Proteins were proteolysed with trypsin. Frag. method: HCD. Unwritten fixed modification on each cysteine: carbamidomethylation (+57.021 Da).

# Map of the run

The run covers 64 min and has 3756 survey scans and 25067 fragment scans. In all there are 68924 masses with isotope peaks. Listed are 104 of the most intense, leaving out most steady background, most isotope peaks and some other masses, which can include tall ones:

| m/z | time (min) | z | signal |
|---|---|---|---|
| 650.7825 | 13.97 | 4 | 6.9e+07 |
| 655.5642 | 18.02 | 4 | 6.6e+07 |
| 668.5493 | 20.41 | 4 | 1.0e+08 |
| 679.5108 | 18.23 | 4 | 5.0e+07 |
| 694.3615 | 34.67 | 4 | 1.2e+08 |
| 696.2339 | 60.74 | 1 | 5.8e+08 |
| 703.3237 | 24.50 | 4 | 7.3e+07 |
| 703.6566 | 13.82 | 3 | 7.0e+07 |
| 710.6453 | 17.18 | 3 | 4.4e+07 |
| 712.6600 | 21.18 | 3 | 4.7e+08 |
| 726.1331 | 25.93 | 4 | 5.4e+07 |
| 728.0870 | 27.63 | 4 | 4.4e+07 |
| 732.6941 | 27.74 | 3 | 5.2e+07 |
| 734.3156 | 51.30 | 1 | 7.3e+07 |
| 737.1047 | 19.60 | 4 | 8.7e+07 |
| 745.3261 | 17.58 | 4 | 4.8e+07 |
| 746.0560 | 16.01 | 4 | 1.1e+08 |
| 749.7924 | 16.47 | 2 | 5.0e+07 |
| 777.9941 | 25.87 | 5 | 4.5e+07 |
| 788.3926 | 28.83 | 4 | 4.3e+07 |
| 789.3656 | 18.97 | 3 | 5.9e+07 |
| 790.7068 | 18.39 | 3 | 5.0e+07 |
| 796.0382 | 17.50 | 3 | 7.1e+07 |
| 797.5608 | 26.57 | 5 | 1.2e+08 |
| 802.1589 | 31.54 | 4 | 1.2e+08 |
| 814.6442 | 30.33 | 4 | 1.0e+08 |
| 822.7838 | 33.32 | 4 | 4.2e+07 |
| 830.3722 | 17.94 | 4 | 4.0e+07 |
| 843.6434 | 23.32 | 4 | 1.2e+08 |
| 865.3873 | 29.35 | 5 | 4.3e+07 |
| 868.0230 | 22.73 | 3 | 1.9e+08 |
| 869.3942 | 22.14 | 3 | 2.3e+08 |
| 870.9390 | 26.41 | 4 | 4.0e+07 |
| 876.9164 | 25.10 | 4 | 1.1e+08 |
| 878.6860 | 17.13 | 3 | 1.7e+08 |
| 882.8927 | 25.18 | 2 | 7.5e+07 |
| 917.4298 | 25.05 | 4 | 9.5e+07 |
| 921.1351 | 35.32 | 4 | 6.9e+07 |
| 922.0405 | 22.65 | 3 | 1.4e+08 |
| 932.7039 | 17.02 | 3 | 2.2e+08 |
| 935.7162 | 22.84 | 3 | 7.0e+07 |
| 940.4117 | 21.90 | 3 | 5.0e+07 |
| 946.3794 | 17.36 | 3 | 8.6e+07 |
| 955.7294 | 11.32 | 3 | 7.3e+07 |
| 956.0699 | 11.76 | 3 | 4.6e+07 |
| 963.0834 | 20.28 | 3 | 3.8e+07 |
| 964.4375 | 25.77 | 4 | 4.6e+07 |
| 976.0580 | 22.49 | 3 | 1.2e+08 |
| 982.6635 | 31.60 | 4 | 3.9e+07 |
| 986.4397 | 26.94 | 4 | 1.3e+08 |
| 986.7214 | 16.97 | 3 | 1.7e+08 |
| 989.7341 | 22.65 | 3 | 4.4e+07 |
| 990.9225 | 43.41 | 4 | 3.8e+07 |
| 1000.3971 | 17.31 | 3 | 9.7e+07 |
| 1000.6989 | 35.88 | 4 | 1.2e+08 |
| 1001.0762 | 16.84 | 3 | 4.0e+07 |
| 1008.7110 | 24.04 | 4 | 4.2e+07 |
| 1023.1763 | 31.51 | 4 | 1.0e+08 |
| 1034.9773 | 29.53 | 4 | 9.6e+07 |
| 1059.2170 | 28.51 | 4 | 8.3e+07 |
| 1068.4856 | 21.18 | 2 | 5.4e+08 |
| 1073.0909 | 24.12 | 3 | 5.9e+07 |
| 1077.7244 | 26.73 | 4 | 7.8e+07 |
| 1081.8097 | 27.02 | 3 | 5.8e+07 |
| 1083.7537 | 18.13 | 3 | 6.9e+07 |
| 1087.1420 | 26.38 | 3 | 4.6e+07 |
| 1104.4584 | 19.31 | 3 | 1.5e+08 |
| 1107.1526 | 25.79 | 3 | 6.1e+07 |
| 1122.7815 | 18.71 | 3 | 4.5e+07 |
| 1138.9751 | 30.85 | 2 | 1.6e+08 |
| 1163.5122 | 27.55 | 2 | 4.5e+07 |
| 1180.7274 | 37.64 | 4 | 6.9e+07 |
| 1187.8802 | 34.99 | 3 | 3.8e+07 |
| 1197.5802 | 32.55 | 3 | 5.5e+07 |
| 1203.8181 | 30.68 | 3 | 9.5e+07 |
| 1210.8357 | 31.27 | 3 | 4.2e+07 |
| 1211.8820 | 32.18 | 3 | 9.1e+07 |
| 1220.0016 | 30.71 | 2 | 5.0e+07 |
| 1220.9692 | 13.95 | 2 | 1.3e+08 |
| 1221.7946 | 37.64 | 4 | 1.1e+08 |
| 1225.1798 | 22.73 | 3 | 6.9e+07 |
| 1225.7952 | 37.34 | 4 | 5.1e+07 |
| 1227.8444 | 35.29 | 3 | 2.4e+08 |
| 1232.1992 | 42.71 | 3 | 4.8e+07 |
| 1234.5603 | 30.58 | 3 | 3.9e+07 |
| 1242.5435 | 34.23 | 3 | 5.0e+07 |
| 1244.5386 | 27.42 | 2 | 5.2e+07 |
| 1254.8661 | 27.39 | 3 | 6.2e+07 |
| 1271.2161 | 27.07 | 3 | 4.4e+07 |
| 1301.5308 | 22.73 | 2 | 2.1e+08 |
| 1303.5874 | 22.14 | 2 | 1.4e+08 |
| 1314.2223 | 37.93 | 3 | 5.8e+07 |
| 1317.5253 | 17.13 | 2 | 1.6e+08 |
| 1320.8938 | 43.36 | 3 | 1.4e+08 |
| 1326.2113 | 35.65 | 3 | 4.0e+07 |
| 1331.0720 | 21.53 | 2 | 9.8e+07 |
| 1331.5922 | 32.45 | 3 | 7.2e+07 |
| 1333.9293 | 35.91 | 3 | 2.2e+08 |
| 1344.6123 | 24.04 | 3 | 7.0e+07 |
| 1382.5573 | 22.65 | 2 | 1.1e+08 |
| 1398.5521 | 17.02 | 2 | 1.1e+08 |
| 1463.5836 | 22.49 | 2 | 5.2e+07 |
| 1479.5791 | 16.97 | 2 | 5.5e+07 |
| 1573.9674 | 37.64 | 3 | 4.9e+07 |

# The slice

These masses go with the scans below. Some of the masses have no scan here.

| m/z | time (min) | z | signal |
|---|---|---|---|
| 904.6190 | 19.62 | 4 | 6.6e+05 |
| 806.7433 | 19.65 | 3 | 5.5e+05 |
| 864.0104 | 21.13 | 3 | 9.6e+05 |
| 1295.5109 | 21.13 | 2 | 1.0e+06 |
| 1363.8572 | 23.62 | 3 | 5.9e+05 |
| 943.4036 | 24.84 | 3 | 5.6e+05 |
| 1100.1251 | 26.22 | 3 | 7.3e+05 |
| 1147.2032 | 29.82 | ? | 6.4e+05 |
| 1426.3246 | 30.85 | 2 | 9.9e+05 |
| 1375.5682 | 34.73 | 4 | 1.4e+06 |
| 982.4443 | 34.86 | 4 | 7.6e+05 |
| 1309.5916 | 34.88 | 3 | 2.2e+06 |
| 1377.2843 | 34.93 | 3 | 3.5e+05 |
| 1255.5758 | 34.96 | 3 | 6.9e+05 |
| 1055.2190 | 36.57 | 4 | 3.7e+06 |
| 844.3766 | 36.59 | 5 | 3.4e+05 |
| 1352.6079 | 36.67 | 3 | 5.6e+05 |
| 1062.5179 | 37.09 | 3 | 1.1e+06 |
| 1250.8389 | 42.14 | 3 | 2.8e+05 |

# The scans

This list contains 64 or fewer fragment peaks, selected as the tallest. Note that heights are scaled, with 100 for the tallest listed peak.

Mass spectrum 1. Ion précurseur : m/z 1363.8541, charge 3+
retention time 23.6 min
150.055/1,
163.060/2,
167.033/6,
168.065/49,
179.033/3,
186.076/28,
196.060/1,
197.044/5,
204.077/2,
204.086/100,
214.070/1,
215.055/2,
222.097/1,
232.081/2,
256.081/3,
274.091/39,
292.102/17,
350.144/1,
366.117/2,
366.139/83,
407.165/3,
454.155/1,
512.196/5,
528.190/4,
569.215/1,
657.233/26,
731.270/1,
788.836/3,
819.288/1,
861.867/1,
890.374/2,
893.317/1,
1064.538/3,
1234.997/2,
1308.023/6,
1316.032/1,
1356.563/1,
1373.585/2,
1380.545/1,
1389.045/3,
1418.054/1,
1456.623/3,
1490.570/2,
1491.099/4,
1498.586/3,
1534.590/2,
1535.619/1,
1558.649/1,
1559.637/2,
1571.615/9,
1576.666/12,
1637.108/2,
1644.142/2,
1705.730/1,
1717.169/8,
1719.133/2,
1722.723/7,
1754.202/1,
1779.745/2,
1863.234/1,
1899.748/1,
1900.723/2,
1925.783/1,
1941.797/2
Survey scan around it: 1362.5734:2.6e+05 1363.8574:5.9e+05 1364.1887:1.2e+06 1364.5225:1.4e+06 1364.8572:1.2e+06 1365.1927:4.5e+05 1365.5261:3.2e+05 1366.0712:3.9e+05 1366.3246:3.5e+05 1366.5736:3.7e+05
Proposed peptides: unassigned

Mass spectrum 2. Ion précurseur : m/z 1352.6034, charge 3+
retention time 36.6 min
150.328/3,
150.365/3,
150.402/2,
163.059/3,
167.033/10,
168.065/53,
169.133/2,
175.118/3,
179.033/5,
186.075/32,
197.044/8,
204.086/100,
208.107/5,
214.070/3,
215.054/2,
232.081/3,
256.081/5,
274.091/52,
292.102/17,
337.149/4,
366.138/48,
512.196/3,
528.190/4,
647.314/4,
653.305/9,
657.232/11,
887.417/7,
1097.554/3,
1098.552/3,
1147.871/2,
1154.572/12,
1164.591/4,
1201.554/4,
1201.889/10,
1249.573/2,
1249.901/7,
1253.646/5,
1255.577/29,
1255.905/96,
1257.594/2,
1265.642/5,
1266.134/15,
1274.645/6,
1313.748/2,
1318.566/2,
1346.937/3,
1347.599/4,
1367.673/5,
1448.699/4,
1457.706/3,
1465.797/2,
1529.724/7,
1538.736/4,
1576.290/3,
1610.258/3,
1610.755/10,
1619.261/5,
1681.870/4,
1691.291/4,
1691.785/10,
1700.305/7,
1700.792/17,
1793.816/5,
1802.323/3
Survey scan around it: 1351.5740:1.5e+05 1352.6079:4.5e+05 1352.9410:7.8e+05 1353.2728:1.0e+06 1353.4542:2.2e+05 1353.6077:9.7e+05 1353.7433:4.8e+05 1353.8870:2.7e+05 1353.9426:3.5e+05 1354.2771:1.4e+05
Proposed peptides:
1. QPQPNVSELVVGPLPHPSYMR, glycosylated (about 1711 Da of glycan, composition uncertain), probable, 90%
Matched peaks: 175.118 is y1; 653.305 is y5; 887.417 is y7; 1097.554 is y9; 1154.572 is y10; 1253.646 is y11; 1465.797 is y13; 1681.870 is y15; 208.107 is b2-H2O; 337.149 is b3-NH3; 647.314 is b6-NH3; 168.065 is oxonium HexNAc-2H2O; 186.075 is oxonium HexNAc-H2O; 204.086 is oxonium HexNAc; 274.091 is oxonium NeuAc-H2O; 292.102 is oxonium NeuAc; 366.138 is oxonium HexHexNAc; 528.190 is oxonium Hex2HexNAc; 657.232 is oxonium HexHexNAcNeuAc; 1274.645 is Y1++; 1619.261 is Y5++; 1098.552 is y9 isotope

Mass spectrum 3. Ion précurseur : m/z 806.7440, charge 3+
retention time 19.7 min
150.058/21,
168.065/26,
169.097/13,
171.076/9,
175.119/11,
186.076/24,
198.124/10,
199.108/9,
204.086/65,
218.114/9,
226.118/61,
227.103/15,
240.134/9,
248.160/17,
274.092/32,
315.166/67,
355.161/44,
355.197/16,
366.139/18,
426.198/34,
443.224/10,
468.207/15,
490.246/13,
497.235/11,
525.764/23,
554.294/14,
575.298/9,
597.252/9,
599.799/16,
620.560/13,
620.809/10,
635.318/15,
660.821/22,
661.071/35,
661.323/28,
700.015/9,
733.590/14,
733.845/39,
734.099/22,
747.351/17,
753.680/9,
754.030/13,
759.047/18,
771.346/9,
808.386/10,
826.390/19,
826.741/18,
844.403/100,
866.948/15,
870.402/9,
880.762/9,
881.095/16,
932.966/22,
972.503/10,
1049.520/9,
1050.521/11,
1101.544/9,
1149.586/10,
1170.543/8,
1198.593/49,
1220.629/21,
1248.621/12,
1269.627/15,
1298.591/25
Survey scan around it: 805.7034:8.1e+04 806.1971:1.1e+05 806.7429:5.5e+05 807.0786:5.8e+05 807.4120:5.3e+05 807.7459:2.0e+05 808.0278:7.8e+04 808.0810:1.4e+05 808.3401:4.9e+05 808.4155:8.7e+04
Proposed peptides: no confident match

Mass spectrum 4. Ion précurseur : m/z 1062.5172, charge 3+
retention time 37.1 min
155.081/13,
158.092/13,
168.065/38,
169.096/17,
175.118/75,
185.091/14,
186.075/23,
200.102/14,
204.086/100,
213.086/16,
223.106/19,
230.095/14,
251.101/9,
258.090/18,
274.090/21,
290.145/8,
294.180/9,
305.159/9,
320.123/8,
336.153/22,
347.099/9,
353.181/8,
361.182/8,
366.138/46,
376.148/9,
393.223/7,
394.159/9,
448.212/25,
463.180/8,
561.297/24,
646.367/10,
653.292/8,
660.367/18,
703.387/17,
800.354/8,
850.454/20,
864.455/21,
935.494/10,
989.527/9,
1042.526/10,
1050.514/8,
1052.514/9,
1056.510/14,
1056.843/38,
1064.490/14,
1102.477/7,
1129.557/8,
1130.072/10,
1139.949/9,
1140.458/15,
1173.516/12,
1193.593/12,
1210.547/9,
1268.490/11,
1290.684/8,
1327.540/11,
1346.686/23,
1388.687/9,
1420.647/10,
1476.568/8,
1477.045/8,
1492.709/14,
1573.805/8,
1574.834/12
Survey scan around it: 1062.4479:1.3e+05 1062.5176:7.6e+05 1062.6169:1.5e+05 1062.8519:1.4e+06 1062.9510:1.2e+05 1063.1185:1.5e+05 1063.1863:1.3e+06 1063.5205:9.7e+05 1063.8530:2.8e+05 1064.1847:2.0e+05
Proposed peptides:
1. [Acetyl]-TSYSYRQSSATSSFGGLGGGSVRFGPGVAFR, probable, 90%
Matched peaks: 175.118 is y1; 393.223 is y3; 646.367 is y6; 703.387 is y7; 850.454 is y8; 1042.526 is y22++; 1129.557 is y24++; 1193.593 is y25++; 394.159 is b3; 800.354 is b6; 1102.477 is b9; 1173.516 is b10; 158.092 is y1-NH3; 305.159 is y2-NH3; 989.527 is y9-NH3; 1346.686 is y14-NH3; 1573.805 is y17-NH3; 213.086 is b2-H2O; 376.148 is b3-H2O; 463.180 is b4-H2O; 1056.510 is precursor-H2O+++; 1056.843 is precursor-NH3+++

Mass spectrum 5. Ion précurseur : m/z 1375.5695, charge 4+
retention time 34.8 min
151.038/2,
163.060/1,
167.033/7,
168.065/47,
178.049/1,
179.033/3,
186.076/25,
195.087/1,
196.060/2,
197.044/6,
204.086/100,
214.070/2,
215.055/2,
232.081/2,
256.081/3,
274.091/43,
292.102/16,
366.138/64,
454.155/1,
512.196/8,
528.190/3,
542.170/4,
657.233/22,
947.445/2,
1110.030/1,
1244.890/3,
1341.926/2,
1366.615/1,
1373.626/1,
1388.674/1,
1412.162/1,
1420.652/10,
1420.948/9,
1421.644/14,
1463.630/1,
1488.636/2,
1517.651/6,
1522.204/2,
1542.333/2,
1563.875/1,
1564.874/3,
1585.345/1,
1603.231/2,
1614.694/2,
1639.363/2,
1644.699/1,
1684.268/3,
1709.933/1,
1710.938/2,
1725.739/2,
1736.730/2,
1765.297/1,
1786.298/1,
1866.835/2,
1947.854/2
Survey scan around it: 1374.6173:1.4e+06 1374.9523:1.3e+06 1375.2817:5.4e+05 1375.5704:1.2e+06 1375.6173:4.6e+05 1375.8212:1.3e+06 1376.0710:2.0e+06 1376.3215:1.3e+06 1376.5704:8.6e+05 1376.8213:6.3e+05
Proposed peptides: unassigned

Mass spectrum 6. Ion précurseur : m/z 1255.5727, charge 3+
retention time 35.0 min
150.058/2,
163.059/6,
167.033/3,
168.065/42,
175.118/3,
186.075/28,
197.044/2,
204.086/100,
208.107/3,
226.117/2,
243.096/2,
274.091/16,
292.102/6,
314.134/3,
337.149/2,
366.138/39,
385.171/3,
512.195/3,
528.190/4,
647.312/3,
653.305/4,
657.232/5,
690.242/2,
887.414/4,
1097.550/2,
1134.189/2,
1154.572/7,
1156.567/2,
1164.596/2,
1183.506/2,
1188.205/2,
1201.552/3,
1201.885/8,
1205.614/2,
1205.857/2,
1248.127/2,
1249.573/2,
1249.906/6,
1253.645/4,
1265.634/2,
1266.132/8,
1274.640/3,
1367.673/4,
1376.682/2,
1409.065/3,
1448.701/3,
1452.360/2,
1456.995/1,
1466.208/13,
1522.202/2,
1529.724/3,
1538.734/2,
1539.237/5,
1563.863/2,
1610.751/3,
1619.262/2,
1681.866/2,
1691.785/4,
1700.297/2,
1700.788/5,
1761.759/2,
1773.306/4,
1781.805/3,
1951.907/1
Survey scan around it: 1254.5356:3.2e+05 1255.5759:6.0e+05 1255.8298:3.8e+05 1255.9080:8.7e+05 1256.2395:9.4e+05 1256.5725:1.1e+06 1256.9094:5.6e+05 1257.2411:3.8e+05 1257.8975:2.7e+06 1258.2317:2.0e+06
Proposed peptides:
1. QPQPNVSELVVGPLPHPSYMR, glycosylated (about 1419 Da of glycan, composition uncertain), probable, 90%
Matched peaks: 175.118 is y1; 653.305 is y5; 887.414 is y7; 1097.550 is y9; 1154.572 is y10; 1253.645 is y11; 1681.866 is y15; 226.117 is b2; 208.107 is b2-H2O; 337.149 is b3-NH3; 647.312 is b6-NH3; 168.065 is oxonium HexNAc-2H2O; 186.075 is oxonium HexNAc-H2O; 204.086 is oxonium HexNAc; 366.138 is oxonium HexHexNAc; 528.190 is oxonium Hex2HexNAc; 1274.640 is Y1++; 1619.262 is Y5++

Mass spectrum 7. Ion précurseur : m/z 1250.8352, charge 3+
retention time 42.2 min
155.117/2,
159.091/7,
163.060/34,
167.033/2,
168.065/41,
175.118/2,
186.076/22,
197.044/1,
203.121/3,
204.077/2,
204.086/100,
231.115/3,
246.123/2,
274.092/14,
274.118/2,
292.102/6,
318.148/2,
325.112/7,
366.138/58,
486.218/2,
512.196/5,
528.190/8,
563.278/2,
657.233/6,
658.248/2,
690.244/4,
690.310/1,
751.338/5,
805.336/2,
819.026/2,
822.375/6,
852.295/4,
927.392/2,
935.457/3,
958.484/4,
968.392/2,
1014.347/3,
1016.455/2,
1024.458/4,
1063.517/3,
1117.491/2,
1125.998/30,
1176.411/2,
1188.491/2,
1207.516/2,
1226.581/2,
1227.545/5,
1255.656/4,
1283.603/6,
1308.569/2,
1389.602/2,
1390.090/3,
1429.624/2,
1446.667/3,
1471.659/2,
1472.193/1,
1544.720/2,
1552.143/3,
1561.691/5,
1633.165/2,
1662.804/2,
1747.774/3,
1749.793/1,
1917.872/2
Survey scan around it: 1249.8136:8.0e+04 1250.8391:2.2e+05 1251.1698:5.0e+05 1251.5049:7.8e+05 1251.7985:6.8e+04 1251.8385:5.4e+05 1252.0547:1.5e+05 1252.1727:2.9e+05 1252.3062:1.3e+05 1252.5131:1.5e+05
Proposed peptides:
1. VMSWWDYGYQIAGMANR plus an N-glycan near 1703 Da; its composition is open, probable, 90%
Matched peaks: 175.118 is y1; 246.123 is y4++; 1544.720 is y13; 231.115 is b2; 318.148 is b3; 690.310 is b5; 805.336 is b6; 968.392 is b7; 1188.491 is b9; 1429.624 is b11; 1063.517 is y10-NH3; 1226.581 is y11-NH3; 486.218 is b4-H2O; 203.121 is a2; 168.065 is oxonium HexNAc-2H2O; 186.076 is oxonium HexNAc-H2O; 204.086 is oxonium HexNAc; 366.138 is oxonium HexHexNAc; 528.190 is oxonium Hex2HexNAc; 1024.458 is Y0++; 1125.998 is Y1++; 1227.545 is Y2++; 1308.569 is Y3++; 1389.602 is Y4++; 274.118 is internal SW; 159.091 is imm W

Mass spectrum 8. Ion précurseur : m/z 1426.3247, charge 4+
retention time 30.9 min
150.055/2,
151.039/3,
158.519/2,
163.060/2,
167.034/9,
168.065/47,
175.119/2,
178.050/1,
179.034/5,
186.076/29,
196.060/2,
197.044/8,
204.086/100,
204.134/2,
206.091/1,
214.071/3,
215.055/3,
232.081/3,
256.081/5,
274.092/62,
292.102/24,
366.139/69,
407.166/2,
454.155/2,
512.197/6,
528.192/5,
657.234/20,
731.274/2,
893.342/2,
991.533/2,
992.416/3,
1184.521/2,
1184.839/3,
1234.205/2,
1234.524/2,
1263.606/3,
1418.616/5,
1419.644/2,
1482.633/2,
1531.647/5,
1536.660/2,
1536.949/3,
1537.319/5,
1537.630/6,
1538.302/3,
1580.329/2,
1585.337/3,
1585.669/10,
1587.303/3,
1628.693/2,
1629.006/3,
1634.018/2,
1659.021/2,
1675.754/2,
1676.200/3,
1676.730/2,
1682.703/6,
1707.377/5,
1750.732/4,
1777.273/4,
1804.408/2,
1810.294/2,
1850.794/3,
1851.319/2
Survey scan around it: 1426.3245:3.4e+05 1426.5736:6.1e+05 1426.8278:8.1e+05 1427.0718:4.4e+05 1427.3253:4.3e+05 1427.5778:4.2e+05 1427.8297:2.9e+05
Proposed peptides: not identified

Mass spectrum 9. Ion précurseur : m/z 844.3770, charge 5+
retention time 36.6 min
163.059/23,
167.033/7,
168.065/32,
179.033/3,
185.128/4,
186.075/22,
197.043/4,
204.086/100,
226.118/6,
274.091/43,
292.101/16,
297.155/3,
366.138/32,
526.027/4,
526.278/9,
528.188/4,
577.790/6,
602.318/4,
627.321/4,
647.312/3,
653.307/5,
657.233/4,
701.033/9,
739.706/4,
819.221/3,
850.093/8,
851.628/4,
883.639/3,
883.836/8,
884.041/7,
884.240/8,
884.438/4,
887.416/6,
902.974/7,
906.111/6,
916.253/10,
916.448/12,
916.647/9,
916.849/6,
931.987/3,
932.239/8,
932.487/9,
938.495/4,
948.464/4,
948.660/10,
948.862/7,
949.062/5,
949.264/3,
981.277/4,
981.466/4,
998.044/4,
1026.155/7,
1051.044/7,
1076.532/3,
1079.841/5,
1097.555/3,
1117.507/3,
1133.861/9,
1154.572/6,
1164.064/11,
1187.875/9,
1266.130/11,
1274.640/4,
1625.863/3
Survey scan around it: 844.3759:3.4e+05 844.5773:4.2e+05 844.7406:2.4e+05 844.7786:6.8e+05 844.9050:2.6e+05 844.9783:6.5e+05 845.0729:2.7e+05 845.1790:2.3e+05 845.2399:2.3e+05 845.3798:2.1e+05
Proposed peptides:
1. QPQPN[Glycan:HexNAc3Hex6NeuAc1]VSELVVGPLPHPSYMR, probable, 90%
Matched peaks: 653.307 is y5; 887.416 is y7; 1097.555 is y9; 1154.572 is y10; 577.790 is y10++; 627.321 is y11++; 226.118 is b2; 647.312 is b6-NH3; 168.065 is oxonium HexNAc-2H2O; 186.075 is oxonium HexNAc-H2O; 204.086 is oxonium HexNAc; 274.091 is oxonium NeuAc-H2O; 292.101 is oxonium NeuAc; 366.138 is oxonium HexHexNAc; 528.188 is oxonium Hex2HexNAc; 657.233 is oxonium HexHexNAcNeuAc; 850.093 is Y1+++; 1079.841 is Y5+++; 1274.640 is Y1++

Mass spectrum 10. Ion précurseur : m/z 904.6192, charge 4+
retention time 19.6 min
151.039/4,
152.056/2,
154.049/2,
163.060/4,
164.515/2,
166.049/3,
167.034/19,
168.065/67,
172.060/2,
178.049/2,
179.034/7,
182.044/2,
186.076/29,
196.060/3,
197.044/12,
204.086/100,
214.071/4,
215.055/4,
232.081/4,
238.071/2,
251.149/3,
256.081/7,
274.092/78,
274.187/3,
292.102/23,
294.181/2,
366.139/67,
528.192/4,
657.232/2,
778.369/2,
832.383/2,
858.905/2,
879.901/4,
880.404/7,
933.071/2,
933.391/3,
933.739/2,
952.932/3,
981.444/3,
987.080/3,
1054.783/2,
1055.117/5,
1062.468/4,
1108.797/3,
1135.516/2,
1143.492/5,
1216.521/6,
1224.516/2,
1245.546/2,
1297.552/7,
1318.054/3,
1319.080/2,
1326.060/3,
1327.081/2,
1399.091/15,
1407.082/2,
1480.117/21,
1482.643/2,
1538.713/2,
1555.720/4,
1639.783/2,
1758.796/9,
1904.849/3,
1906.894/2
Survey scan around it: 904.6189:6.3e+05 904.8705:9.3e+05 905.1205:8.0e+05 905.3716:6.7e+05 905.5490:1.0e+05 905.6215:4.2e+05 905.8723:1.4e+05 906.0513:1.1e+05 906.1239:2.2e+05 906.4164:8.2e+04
Proposed peptides:
1. LHKDN[Glycan:HexNAc4Hex5Fuc1NeuAc1]TTCYEFK, probable, 90%
Matched peaks: 294.181 is y2; 1062.468 is y8; 251.149 is b2; 168.065 is oxonium HexNAc-2H2O; 186.076 is oxonium HexNAc-H2O; 204.086 is oxonium HexNAc; 274.092 is oxonium NeuAc-H2O; 292.102 is oxonium NeuAc; 366.139 is oxonium HexHexNAc; 528.192 is oxonium Hex2HexNAc; 657.232 is oxonium HexHexNAcNeuAc; 778.369 is Y0++; 879.901 is Y1++; 952.932 is Y1+Fuc++; 981.444 is Y2++; 1143.492 is Y4++; 1224.516 is Y5++; 1555.720 is Y0; 1758.796 is Y1; 1904.849 is Y1+Fuc; 880.404 is Y1++ isotope

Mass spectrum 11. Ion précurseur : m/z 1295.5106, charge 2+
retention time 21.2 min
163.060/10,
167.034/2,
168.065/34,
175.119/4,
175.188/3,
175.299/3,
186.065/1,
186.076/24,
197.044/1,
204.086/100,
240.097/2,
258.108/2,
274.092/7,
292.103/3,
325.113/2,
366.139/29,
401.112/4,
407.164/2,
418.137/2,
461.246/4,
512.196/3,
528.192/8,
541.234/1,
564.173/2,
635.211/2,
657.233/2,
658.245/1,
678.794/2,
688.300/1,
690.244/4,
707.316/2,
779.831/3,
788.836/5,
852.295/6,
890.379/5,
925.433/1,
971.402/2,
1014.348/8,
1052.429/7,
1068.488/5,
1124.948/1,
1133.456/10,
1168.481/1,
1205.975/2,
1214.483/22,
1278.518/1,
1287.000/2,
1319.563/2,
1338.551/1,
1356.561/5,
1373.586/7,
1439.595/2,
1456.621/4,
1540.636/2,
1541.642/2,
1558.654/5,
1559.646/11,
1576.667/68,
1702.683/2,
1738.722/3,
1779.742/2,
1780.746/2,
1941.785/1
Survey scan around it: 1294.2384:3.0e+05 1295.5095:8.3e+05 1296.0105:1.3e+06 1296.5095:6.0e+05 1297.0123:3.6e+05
Proposed peptides:
1. QECYAFNGTQR with an N-glycan of about 1216 Da, composition not settled, probable, 90%
Matched peaks: 175.119 is y1; 461.246 is y4; 258.108 is b2; 418.137 is b3; 240.097 is b2-H2O; 401.112 is b3-NH3; 564.173 is b4-NH3; 635.211 is b5-NH3; 168.065 is oxonium HexNAc-2H2O; 186.076 is oxonium HexNAc-H2O; 204.086 is oxonium HexNAc; 366.139 is oxonium HexHexNAc; 528.192 is oxonium Hex2HexNAc; 788.836 is Y1++; 890.379 is Y2++; 971.402 is Y3++; 1052.429 is Y4++; 1133.456 is Y5++; 1373.586 is Y0; 1576.667 is Y1; 1779.742 is Y2; 1941.785 is Y3; 1780.746 is Y2 isotope

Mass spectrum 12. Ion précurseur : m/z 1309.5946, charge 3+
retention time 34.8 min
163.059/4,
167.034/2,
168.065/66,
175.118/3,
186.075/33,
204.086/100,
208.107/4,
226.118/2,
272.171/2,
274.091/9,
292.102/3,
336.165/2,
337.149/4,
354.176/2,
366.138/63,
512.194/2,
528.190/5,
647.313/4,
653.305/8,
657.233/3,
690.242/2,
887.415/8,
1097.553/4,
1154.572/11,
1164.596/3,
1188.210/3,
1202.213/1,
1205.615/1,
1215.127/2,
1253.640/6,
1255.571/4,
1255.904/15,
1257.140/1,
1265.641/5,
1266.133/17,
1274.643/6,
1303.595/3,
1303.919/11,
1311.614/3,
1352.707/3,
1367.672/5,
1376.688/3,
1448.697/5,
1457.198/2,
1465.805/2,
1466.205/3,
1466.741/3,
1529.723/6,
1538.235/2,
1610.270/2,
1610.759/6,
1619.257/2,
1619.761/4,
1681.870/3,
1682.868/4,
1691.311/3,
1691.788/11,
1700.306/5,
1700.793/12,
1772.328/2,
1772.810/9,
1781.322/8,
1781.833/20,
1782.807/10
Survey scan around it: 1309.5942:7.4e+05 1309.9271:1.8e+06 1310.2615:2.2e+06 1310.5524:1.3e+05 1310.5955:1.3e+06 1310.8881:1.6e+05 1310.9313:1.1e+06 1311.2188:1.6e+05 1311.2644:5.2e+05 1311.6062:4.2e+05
Proposed peptides:
1. QPQPNVSELVVGPLPHPSYMR plus an N-glycan near 1582 Da; its composition is open, probable, 90%
Matched peaks: 175.118 is y1; 653.305 is y5; 887.415 is y7; 1097.553 is y9; 1154.572 is y10; 1253.640 is y11; 1352.707 is y12; 1465.805 is y13; 1681.870 is y15; 226.118 is b2; 354.176 is b3; 208.107 is b2-H2O; 336.165 is b3-H2O; 337.149 is b3-NH3; 647.313 is b6-NH3; 168.065 is oxonium HexNAc-2H2O; 186.075 is oxonium HexNAc-H2O; 204.086 is oxonium HexNAc; 366.138 is oxonium HexHexNAc; 528.190 is oxonium Hex2HexNAc; 1274.643 is Y1++; 1457.198 is Y3++; 1538.235 is Y4++; 1619.257 is Y5++; 1619.761 is Y5++ isotope; 1682.868 is y15 isotope

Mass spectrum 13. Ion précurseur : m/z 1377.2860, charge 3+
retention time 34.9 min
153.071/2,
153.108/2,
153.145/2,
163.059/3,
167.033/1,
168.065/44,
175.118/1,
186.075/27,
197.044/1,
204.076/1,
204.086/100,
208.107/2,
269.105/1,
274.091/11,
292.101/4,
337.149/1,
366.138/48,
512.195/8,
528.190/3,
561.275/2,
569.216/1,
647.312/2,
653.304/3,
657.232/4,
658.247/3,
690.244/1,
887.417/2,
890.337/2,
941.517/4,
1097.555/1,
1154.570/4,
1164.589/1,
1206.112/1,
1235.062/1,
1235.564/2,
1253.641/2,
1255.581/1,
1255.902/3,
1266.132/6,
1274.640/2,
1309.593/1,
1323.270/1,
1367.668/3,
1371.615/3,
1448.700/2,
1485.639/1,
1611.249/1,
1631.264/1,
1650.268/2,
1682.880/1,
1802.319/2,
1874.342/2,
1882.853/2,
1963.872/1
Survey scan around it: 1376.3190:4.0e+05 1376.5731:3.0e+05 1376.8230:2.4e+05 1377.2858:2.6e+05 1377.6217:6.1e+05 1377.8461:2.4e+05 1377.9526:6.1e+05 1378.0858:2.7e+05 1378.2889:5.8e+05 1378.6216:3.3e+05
Proposed peptides: unassigned

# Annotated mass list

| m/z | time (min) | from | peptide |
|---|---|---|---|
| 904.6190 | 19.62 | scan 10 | LHKDN[Glycan:HexNAc4Hex5Fuc1NeuAc1]TTCYEFK |
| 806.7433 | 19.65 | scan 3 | no label |
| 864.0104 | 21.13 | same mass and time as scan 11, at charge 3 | QECYAFNGTQR, glycosylated (about 1216 Da of glycan, composition uncertain) |
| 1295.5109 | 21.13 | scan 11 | QECYAFNGTQR carrying about 1216 Da of N-glycan of unsettled composition |
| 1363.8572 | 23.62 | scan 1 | no label |
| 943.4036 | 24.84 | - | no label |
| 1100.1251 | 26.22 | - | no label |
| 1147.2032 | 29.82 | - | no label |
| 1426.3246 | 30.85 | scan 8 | no label |
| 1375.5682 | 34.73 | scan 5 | no label |
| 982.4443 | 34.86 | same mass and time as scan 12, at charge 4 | QPQPNVSELVVGPLPHPSYMR with an N-glycan of about 1582 Da, composition not settled |
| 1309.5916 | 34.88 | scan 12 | QPQPNVSELVVGPLPHPSYMR with an N-glycan of about 1582 Da, composition not settled |
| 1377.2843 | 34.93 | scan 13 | no label |
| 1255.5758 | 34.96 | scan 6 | QPQPNVSELVVGPLPHPSYMR carrying about 1419 Da of N-glycan of unsettled composition |
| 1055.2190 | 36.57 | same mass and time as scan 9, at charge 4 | QPQPN[Glycan:HexNAc3Hex6NeuAc1]VSELVVGPLPHPSYMR |
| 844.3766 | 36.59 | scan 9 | QPQPN[Glycan:HexNAc3Hex6NeuAc1]VSELVVGPLPHPSYMR |
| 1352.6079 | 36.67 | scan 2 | QPQPNVSELVVGPLPHPSYMR plus an N-glycan near 1711 Da; its composition is open |
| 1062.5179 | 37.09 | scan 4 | [Acetyl]-TSYSYRQSSATSSFGGLGGGSVRFGPGVAFR |
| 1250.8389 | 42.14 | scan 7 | VMSWWDYGYQIAGMANR, glycosylated (about 1703 Da of glycan, composition uncertain) |